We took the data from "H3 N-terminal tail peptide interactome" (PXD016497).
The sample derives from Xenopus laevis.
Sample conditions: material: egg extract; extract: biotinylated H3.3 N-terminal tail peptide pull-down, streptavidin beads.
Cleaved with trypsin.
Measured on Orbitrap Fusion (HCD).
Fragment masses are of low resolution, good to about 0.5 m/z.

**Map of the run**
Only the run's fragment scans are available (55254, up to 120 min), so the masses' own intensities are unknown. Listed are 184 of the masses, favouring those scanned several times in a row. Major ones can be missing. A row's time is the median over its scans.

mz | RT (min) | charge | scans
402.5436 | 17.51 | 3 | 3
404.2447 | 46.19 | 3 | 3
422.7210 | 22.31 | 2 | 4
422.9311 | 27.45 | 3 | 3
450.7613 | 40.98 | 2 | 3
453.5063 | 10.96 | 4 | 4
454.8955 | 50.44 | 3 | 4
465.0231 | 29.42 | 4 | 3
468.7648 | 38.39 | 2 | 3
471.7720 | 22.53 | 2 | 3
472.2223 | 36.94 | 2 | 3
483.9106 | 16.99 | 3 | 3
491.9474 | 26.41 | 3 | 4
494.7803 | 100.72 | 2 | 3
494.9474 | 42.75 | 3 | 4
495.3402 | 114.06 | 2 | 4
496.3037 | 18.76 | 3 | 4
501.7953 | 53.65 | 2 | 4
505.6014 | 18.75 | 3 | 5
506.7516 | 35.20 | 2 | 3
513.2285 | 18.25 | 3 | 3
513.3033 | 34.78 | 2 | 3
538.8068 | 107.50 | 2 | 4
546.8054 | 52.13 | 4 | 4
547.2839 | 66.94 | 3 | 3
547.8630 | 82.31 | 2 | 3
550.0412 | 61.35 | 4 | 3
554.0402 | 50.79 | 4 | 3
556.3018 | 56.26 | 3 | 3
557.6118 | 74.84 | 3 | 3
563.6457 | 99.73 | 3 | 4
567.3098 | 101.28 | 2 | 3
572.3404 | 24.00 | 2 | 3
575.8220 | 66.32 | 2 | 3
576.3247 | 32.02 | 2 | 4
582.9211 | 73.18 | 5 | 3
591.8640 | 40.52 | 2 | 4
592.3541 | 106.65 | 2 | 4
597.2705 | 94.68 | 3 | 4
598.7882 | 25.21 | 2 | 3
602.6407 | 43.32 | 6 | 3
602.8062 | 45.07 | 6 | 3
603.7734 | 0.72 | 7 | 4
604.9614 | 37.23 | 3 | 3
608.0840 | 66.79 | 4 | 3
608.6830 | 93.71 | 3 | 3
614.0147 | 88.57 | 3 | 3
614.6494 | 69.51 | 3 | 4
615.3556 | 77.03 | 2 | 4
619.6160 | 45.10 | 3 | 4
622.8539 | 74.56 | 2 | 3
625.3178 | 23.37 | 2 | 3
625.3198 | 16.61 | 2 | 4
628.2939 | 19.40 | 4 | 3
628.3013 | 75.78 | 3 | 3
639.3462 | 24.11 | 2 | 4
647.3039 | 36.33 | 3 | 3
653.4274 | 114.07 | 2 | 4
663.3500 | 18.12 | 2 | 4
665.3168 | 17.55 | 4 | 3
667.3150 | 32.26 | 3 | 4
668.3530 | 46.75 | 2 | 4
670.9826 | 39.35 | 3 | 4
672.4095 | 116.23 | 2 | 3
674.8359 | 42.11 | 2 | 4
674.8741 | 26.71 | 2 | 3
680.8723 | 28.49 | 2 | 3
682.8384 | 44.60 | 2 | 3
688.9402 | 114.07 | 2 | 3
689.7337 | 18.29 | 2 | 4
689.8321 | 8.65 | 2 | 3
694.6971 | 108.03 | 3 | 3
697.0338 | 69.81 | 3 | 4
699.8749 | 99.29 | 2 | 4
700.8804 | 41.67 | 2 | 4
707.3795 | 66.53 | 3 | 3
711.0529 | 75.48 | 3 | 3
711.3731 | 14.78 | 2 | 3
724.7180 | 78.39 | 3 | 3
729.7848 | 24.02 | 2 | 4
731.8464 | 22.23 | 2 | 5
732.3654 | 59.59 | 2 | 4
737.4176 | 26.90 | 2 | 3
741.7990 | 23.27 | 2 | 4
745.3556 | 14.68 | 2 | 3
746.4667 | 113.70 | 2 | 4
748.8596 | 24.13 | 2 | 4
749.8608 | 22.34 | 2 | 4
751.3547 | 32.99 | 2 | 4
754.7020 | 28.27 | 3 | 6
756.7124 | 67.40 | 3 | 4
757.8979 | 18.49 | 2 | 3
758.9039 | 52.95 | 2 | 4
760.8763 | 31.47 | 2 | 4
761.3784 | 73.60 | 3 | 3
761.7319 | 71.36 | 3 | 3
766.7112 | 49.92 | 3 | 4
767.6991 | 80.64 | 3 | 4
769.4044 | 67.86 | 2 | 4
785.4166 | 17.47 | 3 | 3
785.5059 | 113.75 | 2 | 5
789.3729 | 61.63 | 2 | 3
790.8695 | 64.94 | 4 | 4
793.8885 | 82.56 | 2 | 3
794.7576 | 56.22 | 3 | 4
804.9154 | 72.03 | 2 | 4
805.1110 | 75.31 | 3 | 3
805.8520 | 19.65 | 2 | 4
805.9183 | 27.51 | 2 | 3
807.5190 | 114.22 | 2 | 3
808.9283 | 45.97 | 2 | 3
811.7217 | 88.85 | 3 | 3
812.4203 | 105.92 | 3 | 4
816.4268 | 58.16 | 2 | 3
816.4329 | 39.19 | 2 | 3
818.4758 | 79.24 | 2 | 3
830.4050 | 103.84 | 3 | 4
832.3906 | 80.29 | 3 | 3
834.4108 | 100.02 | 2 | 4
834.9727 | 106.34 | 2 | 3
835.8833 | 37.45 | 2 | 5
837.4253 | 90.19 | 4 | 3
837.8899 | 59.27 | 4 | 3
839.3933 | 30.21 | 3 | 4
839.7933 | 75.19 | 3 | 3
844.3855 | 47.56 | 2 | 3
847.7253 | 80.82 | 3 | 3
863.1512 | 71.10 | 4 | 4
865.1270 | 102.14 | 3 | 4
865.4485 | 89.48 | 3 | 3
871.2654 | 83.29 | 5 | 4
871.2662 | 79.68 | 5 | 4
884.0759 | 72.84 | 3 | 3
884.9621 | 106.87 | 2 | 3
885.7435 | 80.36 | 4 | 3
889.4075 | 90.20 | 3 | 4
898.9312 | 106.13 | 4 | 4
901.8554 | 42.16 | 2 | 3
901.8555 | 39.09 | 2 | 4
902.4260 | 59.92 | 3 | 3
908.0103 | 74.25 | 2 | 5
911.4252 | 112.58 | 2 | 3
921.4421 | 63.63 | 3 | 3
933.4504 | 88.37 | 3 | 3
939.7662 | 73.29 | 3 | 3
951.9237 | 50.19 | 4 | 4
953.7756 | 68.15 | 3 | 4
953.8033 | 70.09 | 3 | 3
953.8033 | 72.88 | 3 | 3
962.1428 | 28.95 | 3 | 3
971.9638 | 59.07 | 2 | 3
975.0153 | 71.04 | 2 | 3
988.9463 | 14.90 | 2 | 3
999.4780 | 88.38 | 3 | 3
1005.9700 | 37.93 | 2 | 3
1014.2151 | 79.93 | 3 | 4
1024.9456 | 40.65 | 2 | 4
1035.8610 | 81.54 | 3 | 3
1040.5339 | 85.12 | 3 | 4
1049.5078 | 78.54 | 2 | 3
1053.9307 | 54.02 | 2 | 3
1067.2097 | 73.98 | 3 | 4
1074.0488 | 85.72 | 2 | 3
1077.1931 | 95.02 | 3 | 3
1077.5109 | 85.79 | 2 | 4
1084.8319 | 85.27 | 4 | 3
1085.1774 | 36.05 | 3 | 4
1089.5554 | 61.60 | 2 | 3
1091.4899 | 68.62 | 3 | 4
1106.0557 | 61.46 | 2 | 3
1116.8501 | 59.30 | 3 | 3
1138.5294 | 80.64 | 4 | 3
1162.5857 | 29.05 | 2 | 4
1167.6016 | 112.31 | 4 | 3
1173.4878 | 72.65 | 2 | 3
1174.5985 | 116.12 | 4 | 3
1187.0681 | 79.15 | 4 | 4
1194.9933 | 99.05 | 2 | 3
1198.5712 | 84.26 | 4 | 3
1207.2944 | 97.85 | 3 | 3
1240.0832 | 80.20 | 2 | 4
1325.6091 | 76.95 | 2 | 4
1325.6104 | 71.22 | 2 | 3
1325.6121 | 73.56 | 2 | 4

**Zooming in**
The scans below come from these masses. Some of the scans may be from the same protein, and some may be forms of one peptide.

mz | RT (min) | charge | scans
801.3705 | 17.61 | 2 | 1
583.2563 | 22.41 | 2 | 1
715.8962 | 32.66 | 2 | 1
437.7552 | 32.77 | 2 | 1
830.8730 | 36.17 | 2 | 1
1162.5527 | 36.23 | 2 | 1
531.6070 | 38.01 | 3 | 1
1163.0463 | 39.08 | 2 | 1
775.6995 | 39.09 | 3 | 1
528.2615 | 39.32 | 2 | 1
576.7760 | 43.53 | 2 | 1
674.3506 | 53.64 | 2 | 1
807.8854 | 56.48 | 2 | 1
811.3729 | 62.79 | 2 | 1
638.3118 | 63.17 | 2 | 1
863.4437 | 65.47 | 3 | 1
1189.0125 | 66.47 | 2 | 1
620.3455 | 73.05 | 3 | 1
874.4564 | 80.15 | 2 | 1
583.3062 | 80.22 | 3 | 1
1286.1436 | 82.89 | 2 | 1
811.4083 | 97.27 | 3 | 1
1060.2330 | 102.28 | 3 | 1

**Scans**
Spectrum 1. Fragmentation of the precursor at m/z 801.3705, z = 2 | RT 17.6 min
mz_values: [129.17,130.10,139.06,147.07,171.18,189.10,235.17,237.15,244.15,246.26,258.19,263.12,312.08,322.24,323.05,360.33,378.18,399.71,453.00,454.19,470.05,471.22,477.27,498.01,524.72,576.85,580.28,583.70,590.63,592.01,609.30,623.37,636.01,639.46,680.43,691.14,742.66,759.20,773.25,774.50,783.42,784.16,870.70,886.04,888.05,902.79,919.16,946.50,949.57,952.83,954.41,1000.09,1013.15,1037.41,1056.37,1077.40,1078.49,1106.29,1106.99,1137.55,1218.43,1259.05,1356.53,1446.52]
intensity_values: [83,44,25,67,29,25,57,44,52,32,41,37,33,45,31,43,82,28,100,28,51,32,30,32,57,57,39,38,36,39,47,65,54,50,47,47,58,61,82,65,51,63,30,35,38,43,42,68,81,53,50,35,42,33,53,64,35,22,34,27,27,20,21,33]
Assignment: FDDFKEEGTEASVK 0.99
Source protein: Obg-like ATPase 1 (ola1, Q7ZWM6)
Labelled peaks:
147.07 y1
246.26 y2
691.14 y7
949.57 y9
1077.40 y10
263.12 b2
378.18 b3
1356.53 b12
235.17 a2
1078.49 y10 iso1

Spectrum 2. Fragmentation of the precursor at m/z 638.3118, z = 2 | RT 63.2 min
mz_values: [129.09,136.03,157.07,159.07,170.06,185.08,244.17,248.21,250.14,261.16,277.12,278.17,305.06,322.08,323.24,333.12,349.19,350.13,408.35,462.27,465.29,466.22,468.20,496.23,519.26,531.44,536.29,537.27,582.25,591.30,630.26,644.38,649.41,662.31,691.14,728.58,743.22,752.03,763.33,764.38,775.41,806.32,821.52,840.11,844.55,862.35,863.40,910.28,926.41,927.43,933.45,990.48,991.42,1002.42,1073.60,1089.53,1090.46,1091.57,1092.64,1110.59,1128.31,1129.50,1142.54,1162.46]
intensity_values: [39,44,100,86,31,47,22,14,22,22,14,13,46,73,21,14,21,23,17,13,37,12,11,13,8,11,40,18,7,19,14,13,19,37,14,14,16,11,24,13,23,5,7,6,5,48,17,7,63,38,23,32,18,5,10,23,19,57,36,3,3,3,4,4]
Assignment: WYYNIAGFNK 0.99
Source protein: Cytochrome b-c1 complex subunit 7 (uqcrb.S, Q66L10)
Labelled peaks:
261.16 y2
408.35 y3
465.29 y4
536.29 y5
649.41 y6
763.33 y7
926.41 y8
1089.53 y9
350.13 b2
1129.50 b9
129.09 y1-H2O
244.17 y2-NH3
519.26 y5-NH3
333.12 b2-NH3
496.23 b3-NH3
322.08 a2
136.03 imm Y
466.22 y4 iso1
537.27 y5 iso1
764.38 y7 iso1
927.43 y8 iso1
1090.46 y9 iso1

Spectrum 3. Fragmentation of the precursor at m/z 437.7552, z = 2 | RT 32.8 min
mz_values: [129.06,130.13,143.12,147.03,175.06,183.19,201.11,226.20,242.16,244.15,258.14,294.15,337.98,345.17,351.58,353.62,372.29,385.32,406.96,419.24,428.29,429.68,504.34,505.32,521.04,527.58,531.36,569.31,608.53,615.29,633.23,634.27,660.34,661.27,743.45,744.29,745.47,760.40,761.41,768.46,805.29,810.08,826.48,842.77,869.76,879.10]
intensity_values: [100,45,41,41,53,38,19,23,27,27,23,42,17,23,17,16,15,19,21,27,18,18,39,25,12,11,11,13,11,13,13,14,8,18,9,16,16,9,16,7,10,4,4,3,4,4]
Assignment: IQEPLFK 0.95
Source protein: Serine/threonine protein phosphatase 2A regulatory subunit (LOC108715166, A0A1L8GCZ1)
Labelled peaks:
147.03 y1
294.15 y2
504.34 y4
633.23 y5
761.41 y6
242.16 b2
129.06 y1-H2O
615.29 y5-H2O

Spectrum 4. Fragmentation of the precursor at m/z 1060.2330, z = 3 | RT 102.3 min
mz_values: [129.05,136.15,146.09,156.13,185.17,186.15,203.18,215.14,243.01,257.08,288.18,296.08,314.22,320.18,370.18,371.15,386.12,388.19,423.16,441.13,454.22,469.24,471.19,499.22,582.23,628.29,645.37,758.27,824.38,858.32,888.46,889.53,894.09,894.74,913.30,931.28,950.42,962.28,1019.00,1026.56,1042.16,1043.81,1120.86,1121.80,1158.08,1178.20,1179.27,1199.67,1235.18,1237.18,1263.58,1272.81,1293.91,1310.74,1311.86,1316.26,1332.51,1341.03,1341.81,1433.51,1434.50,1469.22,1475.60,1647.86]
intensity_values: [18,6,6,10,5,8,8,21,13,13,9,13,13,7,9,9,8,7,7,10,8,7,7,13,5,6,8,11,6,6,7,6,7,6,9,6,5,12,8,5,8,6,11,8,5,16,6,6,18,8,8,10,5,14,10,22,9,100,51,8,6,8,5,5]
Assignment: ELAGQPDIDGFLVGGASLKPEFIEIINAKH 0.90
Source protein: Triosephosphate isomerase (tpi1, Q7ZWN5)
Labelled peaks:
156.13 y1
469.24 y4
582.23 y5
1310.74 y11
962.28 y18++
1120.86 y21++
1341.03 y25++
1433.51 y27++
1469.22 y28++
243.01 b2
314.22 b3
371.15 b4
186.15 b4++
499.22 b5
296.08 b3-H2O
215.14 a2
1178.20 y22++ or b23++
1311.86 y11 iso1

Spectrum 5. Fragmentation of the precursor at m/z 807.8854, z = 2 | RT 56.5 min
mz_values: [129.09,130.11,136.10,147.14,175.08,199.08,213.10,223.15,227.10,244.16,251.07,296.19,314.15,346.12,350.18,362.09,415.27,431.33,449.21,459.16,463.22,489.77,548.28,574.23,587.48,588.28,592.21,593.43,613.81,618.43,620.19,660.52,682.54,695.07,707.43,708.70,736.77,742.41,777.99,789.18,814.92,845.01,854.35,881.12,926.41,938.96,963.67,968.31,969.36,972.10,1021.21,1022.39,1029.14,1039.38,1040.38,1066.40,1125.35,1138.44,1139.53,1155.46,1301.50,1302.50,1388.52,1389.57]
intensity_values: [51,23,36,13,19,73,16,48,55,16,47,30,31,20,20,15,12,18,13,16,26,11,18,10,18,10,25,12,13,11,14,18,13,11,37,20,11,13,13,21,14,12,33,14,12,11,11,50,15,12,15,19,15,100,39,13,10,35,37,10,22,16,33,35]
Assignment: LLSYVANFDENDSK 0.99
Source protein: a variant or close relative of Rab GDP dissociation inhibitor (XELAEV_18017866mg, A0A974DER7)
Labelled peaks:
147.14 y1
463.22 y4
592.21 y5
854.35 y7
968.31 y8
1039.38 y9
1138.44 y10
1301.50 y11
1388.52 y12
227.10 b2
314.15 b3
129.09 y1-H2O
574.23 y5-H2O
1022.39 y9-NH3
742.41 y13-H2O++
296.19 b3-H2O
459.16 b4-H2O
199.08 a2
449.21 a4
548.28 a5
136.10 imm Y
969.36 y8 iso1
1040.38 y9 iso1
1302.50 y11 iso1
1389.57 y12 iso1

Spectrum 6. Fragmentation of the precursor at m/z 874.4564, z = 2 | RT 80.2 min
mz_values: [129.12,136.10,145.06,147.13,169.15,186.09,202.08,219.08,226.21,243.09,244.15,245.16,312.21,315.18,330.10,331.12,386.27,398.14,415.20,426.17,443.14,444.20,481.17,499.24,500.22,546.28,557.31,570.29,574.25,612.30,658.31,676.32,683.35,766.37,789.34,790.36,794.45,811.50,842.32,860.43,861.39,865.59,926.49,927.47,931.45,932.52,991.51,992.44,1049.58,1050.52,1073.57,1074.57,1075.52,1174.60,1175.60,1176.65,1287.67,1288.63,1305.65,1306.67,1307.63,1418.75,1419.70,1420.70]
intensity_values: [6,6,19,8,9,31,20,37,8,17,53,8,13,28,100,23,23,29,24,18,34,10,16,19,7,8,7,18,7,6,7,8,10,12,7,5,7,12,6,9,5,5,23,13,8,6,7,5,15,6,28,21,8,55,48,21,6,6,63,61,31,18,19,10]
Assignment: SGGQIMTFDQLALAAPK 0.99
Source protein: Large ribosomal subunit protein uL15/eL18 domain-containing protein (XELAEV_18035926mg, A0A974CHT5)
Labelled peaks:
147.13 y1
244.15 y2
315.18 y3
386.27 y4
499.24 y5
570.29 y6
683.35 y7
811.50 y8
926.49 y9
1073.57 y10
1174.60 y11
1305.65 y12
1418.75 y13
145.06 b2
202.08 b3
330.10 b4
443.14 b5
574.25 b6
129.12 y1-H2O
226.21 y2-H2O
1287.67 y12-H2O
312.21 b4-H2O
426.17 b5-NH3
557.31 b6-NH3
658.31 b7-NH3
415.20 a5
546.28 a6
865.59 precursor-H2O++
444.20 b5 iso1
500.22 y5 iso1
927.47 y9 iso1
1074.57 y10 iso1
1175.60 y11 iso1
1306.67 y12 iso1
1419.70 y13 iso1

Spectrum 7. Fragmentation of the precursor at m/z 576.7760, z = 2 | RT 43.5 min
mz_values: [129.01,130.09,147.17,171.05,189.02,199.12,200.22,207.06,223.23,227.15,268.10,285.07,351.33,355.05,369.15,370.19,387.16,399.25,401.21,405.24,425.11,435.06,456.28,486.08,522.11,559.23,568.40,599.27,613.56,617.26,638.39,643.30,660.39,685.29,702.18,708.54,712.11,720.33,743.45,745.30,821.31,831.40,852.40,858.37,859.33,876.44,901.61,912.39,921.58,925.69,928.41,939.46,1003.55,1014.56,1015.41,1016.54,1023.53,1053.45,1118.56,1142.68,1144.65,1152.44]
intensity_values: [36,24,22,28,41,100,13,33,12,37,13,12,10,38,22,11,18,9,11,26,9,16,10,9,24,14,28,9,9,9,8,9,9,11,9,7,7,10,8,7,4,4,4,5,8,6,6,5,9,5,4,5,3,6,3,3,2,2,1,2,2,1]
Assignment: unassigned

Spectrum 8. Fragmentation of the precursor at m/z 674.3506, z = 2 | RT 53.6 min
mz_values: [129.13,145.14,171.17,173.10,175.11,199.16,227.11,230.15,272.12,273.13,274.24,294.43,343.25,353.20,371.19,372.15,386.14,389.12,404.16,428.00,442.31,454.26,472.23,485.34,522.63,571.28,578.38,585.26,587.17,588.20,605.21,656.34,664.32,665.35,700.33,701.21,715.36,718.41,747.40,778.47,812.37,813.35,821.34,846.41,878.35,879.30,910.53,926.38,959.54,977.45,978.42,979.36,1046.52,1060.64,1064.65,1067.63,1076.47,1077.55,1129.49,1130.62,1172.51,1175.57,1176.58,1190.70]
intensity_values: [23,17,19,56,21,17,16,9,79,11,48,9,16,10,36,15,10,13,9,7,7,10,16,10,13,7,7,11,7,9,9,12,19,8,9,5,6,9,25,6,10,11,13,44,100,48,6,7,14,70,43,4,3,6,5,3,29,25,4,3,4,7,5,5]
Assignment: TAVVVGCITDDVR 0.99
Source protein: Large ribosomal subunit protein uL15/eL18 domain-containing protein (XELAEV_18035926mg, A0A974CHT5)
Labelled peaks:
175.11 y1
274.24 y2
389.12 y3
605.21 y5
718.41 y6
821.34 y7
878.35 y8
977.45 y9
1076.47 y10
1175.57 y11
173.10 b2
272.12 b3
371.19 b4
959.54 b10
587.17 y5-H2O
700.33 y6-H2O
353.20 b4-H2O
145.14 a2
343.25 a4
442.31 a5
715.36 a8
1046.52 a11
588.20 y5-NH3 or y11++
701.21 y6-H2O iso1
879.30 y8 iso1
978.42 y9 iso1
1077.55 y10 iso1
1176.58 y11 iso1

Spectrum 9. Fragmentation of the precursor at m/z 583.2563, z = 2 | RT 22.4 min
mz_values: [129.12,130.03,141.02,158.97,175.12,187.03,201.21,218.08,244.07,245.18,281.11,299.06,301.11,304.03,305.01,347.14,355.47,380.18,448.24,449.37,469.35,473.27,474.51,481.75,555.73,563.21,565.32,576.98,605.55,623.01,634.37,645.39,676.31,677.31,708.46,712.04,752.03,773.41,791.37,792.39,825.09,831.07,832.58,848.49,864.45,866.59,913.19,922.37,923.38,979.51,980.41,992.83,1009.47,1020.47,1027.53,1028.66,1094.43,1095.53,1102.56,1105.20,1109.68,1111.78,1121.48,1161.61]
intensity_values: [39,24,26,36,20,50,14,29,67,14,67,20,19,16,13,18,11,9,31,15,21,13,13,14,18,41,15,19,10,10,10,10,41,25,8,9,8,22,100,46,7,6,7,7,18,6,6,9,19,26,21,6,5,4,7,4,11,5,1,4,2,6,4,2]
Assignment: ADGMDIDTEAK 0.99
Source protein: Nuclear autoantigenic sperm protein (XELAEV_18023070mg, A0A974D3F5)
Labelled peaks:
218.08 y2
347.14 y3
448.24 y4
563.21 y5
676.31 y6
791.37 y7
922.37 y8
979.51 y9
1094.43 y10
187.03 b2
244.07 b3
129.12 y1-H2O
773.41 y7-H2O
158.97 a2
792.39 y7 iso1
980.41 y9 iso1
1095.53 y10 iso1

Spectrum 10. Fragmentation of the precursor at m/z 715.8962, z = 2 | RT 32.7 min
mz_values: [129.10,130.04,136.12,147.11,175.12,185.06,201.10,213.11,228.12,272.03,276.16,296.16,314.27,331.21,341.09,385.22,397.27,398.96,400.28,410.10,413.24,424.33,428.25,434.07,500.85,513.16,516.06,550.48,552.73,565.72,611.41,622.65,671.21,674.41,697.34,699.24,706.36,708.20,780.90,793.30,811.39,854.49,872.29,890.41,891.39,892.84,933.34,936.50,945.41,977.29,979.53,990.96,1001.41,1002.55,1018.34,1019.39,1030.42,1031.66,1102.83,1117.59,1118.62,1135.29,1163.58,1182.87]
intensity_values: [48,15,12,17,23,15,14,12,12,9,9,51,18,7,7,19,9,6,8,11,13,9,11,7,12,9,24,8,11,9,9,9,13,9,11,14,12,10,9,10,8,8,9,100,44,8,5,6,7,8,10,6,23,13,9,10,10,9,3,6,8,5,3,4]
Assignment: LSLVQPSGGSASTVK 0.99
Source protein: G2 and S-phase expressed 1 S homeolog isoform X1 (gtse1.S, A0A8J0UUP6)
Labelled peaks:
147.11 y1
706.36 y8
793.30 y9
397.27 y9++
890.41 y10
1117.59 y12
201.10 b2
314.27 b3
413.24 b4
129.10 y1-H2O
228.12 y2-H2O
550.48 y12-H2O++
296.16 b3-H2O
979.53 b11-H2O
385.22 a4
811.39 a9
891.39 y10 iso1

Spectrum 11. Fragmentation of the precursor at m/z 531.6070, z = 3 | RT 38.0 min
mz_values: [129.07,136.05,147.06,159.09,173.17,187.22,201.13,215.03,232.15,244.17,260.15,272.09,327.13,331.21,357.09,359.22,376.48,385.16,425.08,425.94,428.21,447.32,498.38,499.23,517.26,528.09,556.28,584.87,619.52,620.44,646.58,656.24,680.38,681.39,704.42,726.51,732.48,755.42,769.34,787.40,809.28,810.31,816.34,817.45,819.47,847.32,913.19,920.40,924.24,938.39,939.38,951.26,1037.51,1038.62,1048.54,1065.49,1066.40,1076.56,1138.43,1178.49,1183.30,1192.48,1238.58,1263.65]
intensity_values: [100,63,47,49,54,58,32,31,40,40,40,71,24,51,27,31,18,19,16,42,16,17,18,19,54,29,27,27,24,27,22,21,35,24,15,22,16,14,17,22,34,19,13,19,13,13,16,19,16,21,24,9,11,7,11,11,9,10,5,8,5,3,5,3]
Assignment: KTPGTAVEEYWVGR 0.99
Source protein: Velo1 (velo1.L, Q7T226)
Labelled peaks:
232.15 y2
331.21 y3
517.26 y4
680.38 y5
809.28 y6
938.39 y7
1037.51 y8
327.13 b3
556.28 b6
1076.56 b10
499.23 y4-H2O
920.40 y7-H2O
1192.48 y10-NH3
136.05 imm Y
159.09 imm W
810.31 y6 iso1
1038.62 y8 iso1

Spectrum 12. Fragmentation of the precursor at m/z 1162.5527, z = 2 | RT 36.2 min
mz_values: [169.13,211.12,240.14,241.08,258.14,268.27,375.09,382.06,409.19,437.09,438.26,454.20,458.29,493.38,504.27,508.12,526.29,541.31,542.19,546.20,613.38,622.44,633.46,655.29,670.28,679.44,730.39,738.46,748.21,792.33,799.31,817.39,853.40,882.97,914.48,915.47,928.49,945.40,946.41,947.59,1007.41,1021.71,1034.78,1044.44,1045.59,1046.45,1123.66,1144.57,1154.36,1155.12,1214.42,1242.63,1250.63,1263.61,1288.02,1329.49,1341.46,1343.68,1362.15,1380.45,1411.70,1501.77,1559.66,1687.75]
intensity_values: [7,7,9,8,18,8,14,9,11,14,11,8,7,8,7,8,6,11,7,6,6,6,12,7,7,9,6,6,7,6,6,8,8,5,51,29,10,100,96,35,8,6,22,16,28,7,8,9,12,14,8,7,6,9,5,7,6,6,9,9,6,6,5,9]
Assignment: QEPVANGAGNGDAVVPTNEEVEK 0.90
Source protein: Nuclear autoantigenic sperm protein (XELAEV_18023070mg, A0A974D3F5)
Labelled peaks:
375.09 y3
504.27 y4
633.46 y5
945.40 y8
1044.44 y9
1214.42 y11
1329.49 y12
258.14 b2
454.20 b4
730.39 y6-NH3
928.49 y8-NH3
240.14 b2-H2O
437.09 b4-NH3
508.12 b5-NH3
679.44 b7-NH3
1263.61 b14-NH3
1559.66 b17-H2O
1154.36 precursor-NH3++

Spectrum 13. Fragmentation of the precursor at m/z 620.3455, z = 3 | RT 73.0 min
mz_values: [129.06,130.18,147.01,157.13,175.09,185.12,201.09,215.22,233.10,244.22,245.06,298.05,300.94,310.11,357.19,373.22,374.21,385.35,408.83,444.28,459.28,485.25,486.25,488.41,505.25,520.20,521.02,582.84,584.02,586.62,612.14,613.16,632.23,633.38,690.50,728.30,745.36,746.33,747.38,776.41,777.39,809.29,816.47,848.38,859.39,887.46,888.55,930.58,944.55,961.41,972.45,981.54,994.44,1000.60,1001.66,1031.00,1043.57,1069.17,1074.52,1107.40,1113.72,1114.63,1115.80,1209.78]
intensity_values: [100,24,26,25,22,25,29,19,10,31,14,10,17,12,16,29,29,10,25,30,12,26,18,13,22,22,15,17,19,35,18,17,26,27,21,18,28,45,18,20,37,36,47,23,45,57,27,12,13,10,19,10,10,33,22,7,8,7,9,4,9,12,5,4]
Assignment: LKDEEMIIAALDKLEK 0.99
Source protein: Obg-like ATPase 1 (ola1, Q7ZWM6)
Labelled peaks:
147.01 y1
632.23 y5
745.36 y6
373.22 y6++
816.47 y7
408.83 y7++
887.46 y8
444.28 y8++
1000.60 y9
1113.72 y10
809.29 y14++
582.84 y15+++
357.19 b3
746.33 b6
859.39 b7
972.45 b8
1043.57 b9
1114.63 b10
129.06 y1-H2O
1209.78 b11-H2O
728.30 b6-H2O or y6-NH3
747.38 b6 iso1
888.55 y8 iso1
1001.66 y9 iso1
1115.80 b10 iso1

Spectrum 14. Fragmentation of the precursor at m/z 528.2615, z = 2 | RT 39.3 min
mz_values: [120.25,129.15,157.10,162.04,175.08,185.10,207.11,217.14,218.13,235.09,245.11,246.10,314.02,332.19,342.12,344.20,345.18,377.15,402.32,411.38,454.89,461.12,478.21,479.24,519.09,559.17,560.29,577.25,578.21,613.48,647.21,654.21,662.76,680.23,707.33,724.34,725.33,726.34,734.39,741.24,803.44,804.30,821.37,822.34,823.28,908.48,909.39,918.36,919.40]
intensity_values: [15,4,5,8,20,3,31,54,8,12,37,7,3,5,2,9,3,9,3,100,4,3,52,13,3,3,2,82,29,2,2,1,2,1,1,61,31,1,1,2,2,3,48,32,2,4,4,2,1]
Assignment: FSPFVTSDR 0.99
Source protein: KOW domain-containing protein (XELAEV_18017255mg, A0A974DDC3)
Labelled peaks:
175.08 y1
377.15 y3
478.21 y4
577.25 y5
724.34 y6
821.37 y7
411.38 y7++
908.48 y8
454.89 y8++
235.09 b2
332.19 b3
479.24 b4
157.10 y1-H2O
559.17 y5-H2O
707.33 y6-NH3
804.30 y7-NH3
402.32 y7-H2O++
217.14 b2-H2O
314.02 b3-H2O
207.11 a2
725.33 y6 iso1
822.34 y7 iso1

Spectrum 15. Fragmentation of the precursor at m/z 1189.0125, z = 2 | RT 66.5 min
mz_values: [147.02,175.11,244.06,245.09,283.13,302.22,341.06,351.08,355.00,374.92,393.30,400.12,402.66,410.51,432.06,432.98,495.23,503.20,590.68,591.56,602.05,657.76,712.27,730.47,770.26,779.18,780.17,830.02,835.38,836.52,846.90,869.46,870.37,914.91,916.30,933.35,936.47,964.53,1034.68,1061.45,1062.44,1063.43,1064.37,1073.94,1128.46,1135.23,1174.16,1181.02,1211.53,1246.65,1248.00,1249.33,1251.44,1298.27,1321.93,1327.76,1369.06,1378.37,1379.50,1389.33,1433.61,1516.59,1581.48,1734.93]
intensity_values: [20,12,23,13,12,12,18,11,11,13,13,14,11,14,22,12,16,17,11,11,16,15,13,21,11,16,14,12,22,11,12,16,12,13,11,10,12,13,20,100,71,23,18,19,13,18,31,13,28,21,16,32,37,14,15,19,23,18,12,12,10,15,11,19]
Assignment: MENGVLGNALEGMPEDEEEGEK 0.90
Source protein: Nuclear autoantigenic sperm protein (XELAEV_18023070mg, A0A974D3F5)
Labelled peaks:
147.02 y1
835.38 y7
1061.45 y9
1249.33 y11
1378.37 y12
374.92 b3
432.06 b4
1128.46 b11
869.46 b9-NH3
503.20 a5
964.53 y8 or y18-H2O++
836.52 y7 iso1
870.37 b9-NH3 iso1
1062.44 y9 iso1
1379.50 y12 iso1

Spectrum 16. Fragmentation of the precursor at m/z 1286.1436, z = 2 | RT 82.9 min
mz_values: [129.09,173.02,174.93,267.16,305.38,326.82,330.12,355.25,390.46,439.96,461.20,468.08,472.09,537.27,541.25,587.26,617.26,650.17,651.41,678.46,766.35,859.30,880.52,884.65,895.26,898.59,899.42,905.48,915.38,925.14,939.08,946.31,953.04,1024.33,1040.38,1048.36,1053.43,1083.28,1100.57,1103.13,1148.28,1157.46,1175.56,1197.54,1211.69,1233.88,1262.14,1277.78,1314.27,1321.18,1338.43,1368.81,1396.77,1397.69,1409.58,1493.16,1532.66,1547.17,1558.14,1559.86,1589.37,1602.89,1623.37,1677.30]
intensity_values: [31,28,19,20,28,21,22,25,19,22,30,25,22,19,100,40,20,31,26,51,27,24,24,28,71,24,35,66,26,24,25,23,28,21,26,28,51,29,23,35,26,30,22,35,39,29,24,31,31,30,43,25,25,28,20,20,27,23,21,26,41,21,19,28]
Assignment: [Gln->pyro-Glu]-QENLSIDTQYYLSQQVHPVVAR 0.99
Source protein: DNA polymerase alpha catalytic subunit (pola1, Q9DE46)
Labelled peaks:
174.93 y1
541.25 y5
678.46 y6
905.48 y8
1233.88 y11
617.26 y11++
1396.77 y12
1559.86 y13
895.26 y15++
355.25 b3
468.08 b4
1175.56 b10
1338.43 b11
537.27 b5-H2O
650.17 b6-H2O
766.35 b7-NH3
1157.46 b10-H2O

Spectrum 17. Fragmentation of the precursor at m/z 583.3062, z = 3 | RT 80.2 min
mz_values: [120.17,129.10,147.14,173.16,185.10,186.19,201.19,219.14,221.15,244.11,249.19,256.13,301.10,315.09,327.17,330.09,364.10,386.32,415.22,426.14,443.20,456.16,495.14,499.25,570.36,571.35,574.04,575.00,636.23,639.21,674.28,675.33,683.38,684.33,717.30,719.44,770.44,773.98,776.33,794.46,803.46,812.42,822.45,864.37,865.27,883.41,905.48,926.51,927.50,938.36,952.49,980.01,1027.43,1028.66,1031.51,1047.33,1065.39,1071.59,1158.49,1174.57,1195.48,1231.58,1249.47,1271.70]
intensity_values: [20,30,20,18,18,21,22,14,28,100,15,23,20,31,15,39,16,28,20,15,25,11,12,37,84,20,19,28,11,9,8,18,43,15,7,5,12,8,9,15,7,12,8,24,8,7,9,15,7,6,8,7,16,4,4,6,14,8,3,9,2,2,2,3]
The same neutral mass as scan 6, in a different charge state and at about the same time. The peaks in common include that scan's y2, y3, y4, y5, y6, y7, y9 and y11.
Assignment: SGGQIMTFDQLALAAPK 0.99
Source protein: Large ribosomal subunit protein uL15/eL18 domain-containing protein (XELAEV_18035926mg, A0A974CHT5)
Labelled peaks:
147.14 y1
244.11 y2
315.09 y3
386.32 y4
499.25 y5
570.36 y6
683.38 y7
926.51 y9
1174.57 y11
773.98 y14++
330.09 b4
443.20 b5
675.33 b7
1065.39 b10
1249.47 b12
717.30 b14++
129.10 y1-H2O
794.46 y8-NH3
426.14 b5-NH3
1047.33 b10-H2O
1231.58 b12-H2O
415.22 a5
120.17 imm F
571.35 y6 iso1
684.33 y7 iso1
927.50 y9 iso1

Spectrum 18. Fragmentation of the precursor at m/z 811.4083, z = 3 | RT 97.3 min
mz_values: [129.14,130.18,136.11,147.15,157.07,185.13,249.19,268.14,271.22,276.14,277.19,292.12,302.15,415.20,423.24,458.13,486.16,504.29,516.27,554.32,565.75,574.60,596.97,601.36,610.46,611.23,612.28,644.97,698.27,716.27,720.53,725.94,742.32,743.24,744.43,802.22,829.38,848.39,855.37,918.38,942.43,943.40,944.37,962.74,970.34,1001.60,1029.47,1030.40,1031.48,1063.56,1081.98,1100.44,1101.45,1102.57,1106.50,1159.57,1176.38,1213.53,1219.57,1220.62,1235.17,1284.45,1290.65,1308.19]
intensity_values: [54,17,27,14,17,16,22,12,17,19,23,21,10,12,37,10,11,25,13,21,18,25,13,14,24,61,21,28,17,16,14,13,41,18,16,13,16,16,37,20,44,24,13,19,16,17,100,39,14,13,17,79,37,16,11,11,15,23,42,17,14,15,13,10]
Assignment: IYKVPSTETEALASSLMGMFEK 0.99
Source protein: Rab GDP dissociation inhibitor (XELAEV_18017866mg, A0A974DER7)
Labelled peaks:
147.15 y1
276.14 y2
423.24 y3
554.32 y4
611.23 y5
742.32 y6
855.37 y7
942.43 y8
1029.47 y9
1100.44 y10
1213.53 y11
277.19 b2
504.29 b4
601.36 b5
918.38 b8
1219.57 b11
610.46 b11++
129.14 y1-H2O
1001.60 b9-H2O
249.19 a2
136.11 imm Y
612.28 y5 iso1
743.24 y6 iso1
943.40 y8 iso1
1030.40 y9 iso1
1101.45 y10 iso1
1220.62 b11 iso1

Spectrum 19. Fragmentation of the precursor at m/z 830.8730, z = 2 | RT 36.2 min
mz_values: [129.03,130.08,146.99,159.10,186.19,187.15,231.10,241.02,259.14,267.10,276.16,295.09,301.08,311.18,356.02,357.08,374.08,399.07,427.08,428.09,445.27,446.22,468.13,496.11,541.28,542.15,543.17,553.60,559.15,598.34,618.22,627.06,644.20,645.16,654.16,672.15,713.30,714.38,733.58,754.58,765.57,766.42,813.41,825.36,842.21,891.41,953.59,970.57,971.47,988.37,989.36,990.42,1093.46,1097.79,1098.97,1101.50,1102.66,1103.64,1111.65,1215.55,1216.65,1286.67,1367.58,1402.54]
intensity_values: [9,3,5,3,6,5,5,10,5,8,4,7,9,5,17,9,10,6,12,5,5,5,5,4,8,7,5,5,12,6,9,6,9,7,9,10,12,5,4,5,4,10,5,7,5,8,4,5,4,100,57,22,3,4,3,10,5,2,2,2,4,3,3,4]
Assignment: EEDANIPSADNLDEK picked at isotope +1 0.99
Source protein: Nuclear autoantigenic sperm protein (XELAEV_18023070mg, A0A974D3F5)
Labelled peaks:
146.99 y1
276.16 y2
618.22 y5
891.41 y8
446.22 y8++
988.37 y9
1101.50 y10
1215.55 y11
1286.67 y12
374.08 b3
559.15 b5
672.15 b6
129.03 y1-H2O
241.02 b2-H2O
356.02 b3-H2O
427.08 b4-H2O
541.28 b5-H2O
654.16 b6-H2O
1367.58 b13-NH3
231.10 a2
644.20 a6
989.36 y9 iso1
1102.66 y10 iso1

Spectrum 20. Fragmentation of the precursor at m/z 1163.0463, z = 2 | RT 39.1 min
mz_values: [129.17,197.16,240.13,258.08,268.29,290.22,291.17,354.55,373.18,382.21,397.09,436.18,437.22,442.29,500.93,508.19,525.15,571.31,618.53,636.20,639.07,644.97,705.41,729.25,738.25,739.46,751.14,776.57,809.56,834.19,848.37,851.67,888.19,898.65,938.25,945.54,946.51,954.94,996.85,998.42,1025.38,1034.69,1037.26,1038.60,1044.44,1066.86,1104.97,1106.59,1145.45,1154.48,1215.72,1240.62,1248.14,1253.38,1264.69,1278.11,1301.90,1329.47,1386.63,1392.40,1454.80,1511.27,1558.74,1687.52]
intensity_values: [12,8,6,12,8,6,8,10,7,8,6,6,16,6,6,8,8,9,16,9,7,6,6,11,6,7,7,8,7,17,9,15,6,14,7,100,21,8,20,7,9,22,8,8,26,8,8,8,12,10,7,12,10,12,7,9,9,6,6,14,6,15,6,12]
Compared with scan 12, this peptide measures about 0.99 Da heavier. The peaks in common include scan 12's b2, y8 and y9.
Assignment: QEPVANGAGN[Deamidated]GDAVVPTNEEVEK 0.80
Source protein: Nuclear autoantigenic sperm protein (XELAEV_18023070mg, A0A974D3F5), if the peptide is right
Labelled peaks:
848.37 y7
945.54 y8
1044.44 y9
1386.63 y13
1558.74 y15
1034.69 y21++
258.08 b2
525.15 b5
129.17 y1-H2O
729.25 y6-H2O
240.13 b2-H2O
436.18 b4-H2O
437.22 b4-NH3
508.19 b5-NH3
1264.69 b14-NH3
739.46 a8
946.51 y8 iso1

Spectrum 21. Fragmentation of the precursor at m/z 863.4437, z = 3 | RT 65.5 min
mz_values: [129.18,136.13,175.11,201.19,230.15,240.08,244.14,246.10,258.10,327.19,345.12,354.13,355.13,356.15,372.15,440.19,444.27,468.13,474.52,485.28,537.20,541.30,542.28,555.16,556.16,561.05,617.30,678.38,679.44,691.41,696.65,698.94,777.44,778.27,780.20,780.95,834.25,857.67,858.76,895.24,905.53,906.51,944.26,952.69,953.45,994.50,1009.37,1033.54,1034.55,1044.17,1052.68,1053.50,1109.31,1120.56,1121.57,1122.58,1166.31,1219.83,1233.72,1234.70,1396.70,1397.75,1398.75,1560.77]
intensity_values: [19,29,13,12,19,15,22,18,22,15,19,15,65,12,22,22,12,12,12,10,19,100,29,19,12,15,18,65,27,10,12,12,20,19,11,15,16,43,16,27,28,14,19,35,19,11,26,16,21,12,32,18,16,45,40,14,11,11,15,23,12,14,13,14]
Against scan 16, this peptide measures about 17.04 Da heavier. The peaks in common include that scan's y1, y5, y6, y8, y11, y11++, y12 and y15++. Moved by the same mass: scan 16's b3 to 372.15, b4 to 485.28.
Assignment: QENLSIDTQYYLSQQVHPVVAR 0.99
Source protein: DNA polymerase alpha catalytic subunit (pola1, Q9DE46)
Labelled peaks:
175.11 y1
246.10 y2
345.12 y3
444.27 y4
541.30 y5
678.38 y6
777.44 y7
905.53 y8
1033.54 y9
1120.56 y10
561.05 y10++
1233.72 y11
617.30 y11++
1396.70 y12
698.94 y12++
895.24 y15++
952.69 y16++
1009.37 y17++
1052.68 y18++
1109.31 y19++
1166.31 y20++
258.10 b2
372.15 b3
485.28 b4
327.19 y3-H2O
240.08 b2-H2O
354.13 b3-H2O
355.13 b3-NH3
468.13 b4-NH3
555.16 b5-NH3
230.15 a2
857.67 precursor-H2O+++
136.13 imm Y
356.15 b3-NH3 iso1
542.28 y5 iso1
679.44 y6 iso1
1121.57 y10 iso1

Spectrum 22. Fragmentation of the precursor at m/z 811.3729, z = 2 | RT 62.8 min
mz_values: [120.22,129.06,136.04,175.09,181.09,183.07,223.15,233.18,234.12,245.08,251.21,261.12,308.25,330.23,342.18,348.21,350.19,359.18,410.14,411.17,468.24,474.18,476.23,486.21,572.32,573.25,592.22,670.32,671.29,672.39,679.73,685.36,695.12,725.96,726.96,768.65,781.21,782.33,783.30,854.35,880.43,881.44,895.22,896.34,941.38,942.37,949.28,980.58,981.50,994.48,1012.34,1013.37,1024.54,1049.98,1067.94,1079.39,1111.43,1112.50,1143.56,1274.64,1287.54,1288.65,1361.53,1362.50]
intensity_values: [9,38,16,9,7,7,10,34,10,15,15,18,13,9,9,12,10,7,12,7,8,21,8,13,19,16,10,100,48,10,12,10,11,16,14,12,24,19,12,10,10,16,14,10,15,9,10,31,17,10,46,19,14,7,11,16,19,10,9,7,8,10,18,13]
Assignment: FLSYVASFDENDSK 0.99
Source protein: Rab GDP dissociation inhibitor (XELAEV_18017866mg, A0A974DER7)
Labelled peaks:
234.12 y2
854.35 y7
941.38 y8
1012.34 y9
1111.43 y10
1274.64 y11
1361.53 y12
261.12 b2
348.21 b3
129.06 y1-H2O
330.23 b3-H2O
233.18 a2
592.22 y5 or b5-H2O
136.04 imm Y
942.37 y8 iso1
1013.37 y9 iso1
1112.50 y10 iso1
1362.50 y12 iso1

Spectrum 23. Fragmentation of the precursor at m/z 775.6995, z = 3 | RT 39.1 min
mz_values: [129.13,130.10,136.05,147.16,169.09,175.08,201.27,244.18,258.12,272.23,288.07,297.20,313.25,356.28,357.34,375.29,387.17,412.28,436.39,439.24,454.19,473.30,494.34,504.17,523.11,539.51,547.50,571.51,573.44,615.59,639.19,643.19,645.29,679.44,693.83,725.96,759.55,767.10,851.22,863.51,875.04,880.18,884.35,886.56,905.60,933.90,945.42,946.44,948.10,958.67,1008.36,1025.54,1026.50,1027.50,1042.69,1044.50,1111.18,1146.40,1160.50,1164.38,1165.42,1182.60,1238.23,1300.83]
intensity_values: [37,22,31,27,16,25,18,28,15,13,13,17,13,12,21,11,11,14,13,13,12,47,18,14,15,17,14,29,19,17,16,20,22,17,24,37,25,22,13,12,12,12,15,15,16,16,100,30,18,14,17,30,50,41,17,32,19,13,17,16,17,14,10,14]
Compared with scan 12, the neutral mass is about 0.99 Da heavier. Shared peaks include scan 12's b2, b4, y3, y4, y8 and y9.
Assignment: QEPVANGAGN[Deamidated]GDAVVPTNEEVEK 0.80; else QEPVAN[Deamidated]GAGNGDAVVPTNEEVEK 0.15
Same sequence; the site is what is uncertain.
Source protein: Nuclear autoantigenic sperm protein (XELAEV_18023070mg, A0A974D3F5)
Labelled peaks for the leading candidate:
147.16 y1
375.29 y3
504.17 y4
945.42 y8
473.30 y8++
1044.50 y9
693.83 y13++
258.12 b2
454.19 b4
639.19 b6
1182.60 b13
129.13 y1-H2O
1025.54 b21++ or y21-H2O++
946.44 y8 iso1

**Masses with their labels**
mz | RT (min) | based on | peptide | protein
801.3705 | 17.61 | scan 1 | FDDFKEEGTEASVK | ola1
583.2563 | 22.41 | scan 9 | ADGMDIDTEAK | Nuclear autoantigenic sperm protein (A0A974D3F5)
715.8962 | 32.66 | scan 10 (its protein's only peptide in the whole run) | LSLVQPSGGSASTVK | gtse1.S (rests on one peptide)
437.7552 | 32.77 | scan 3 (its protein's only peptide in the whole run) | IQEPLFK | Serine/threonine protein phosphatase 2A regulatory subunit (A0A1L8GCZ1) (rests on one peptide)
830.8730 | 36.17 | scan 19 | EEDANIPSADNLDEK picked at isotope +1 | Nuclear autoantigenic sperm protein (A0A974D3F5)
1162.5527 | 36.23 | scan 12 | QEPVANGAGNGDAVVPTNEEVEK | Nuclear autoantigenic sperm protein (A0A974D3F5)
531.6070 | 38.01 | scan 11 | KTPGTAVEEYWVGR | velo1.L
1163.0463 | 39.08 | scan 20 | QEPVANGAGN[Deamidated]GDAVVPTNEEVEK (uncertain) | Nuclear autoantigenic sperm protein (A0A974D3F5), if the peptide is right
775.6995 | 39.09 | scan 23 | QEPVANGAGN[Deamidated]GDAVVPTNEEVEK (site uncertain) | Nuclear autoantigenic sperm protein (A0A974D3F5)
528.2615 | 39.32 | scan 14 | FSPFVTSDR | KOW domain-containing protein (A0A974DDC3)
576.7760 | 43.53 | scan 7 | unassigned | -
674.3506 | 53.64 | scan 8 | TAVVVGCITDDVR | Large ribosomal subunit protein uL15/eL18 domain-containing protein (A0A974CHT5)
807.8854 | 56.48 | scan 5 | LLSYVANFDENDSK | a variant or close relative of Rab GDP dissociation inhibitor (A0A974DER7)
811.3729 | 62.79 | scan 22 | FLSYVASFDENDSK | Rab GDP dissociation inhibitor (A0A974DER7)
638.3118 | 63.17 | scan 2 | WYYNIAGFNK | uqcrb.S
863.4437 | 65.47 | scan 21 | QENLSIDTQYYLSQQVHPVVAR | pola1
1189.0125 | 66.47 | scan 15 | MENGVLGNALEGMPEDEEEGEK | Nuclear autoantigenic sperm protein (A0A974D3F5)
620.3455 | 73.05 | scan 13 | LKDEEMIIAALDKLEK | ola1
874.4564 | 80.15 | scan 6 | SGGQIMTFDQLALAAPK | Large ribosomal subunit protein uL15/eL18 domain-containing protein (A0A974CHT5)
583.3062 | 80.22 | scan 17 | SGGQIMTFDQLALAAPK | Large ribosomal subunit protein uL15/eL18 domain-containing protein (A0A974CHT5)
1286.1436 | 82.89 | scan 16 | [Gln->pyro-Glu]-QENLSIDTQYYLSQQVHPVVAR | pola1
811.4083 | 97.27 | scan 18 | IYKVPSTETEALASSLMGMFEK | Rab GDP dissociation inhibitor (A0A974DER7)
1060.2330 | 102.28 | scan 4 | ELAGQPDIDGFLVGGASLKPEFIEIINAKH | tpi1

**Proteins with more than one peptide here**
- Scans 1 and 13: 2 peptides of Obg-like ATPase 1 (ola1, Q7ZWM6). These scans cover residues 154-169 and 350-363 of its 396 residues.
- Scans 5, 18 and 22: 3 peptides of Rab GDP dissociation inhibitor (XELAEV_18017866mg, A0A974DER7) or of its close relatives.
- Scans 6, 8 and 17: 2 peptides of Large ribosomal subunit protein uL15/eL18 domain-containing protein (XELAEV_18035926mg, A0A974CHT5). These scans cover residues 124-136 and 161-177 of its 233 residues.
- Scans 9, 12, 15, 19 and 23: 4 peptides of Nuclear autoantigenic sperm protein (XELAEV_18023070mg, A0A974D3F5). These scans cover residues 29-39, 96-132 and 554-576 of its 591 residues. Scan 20 may belong here too.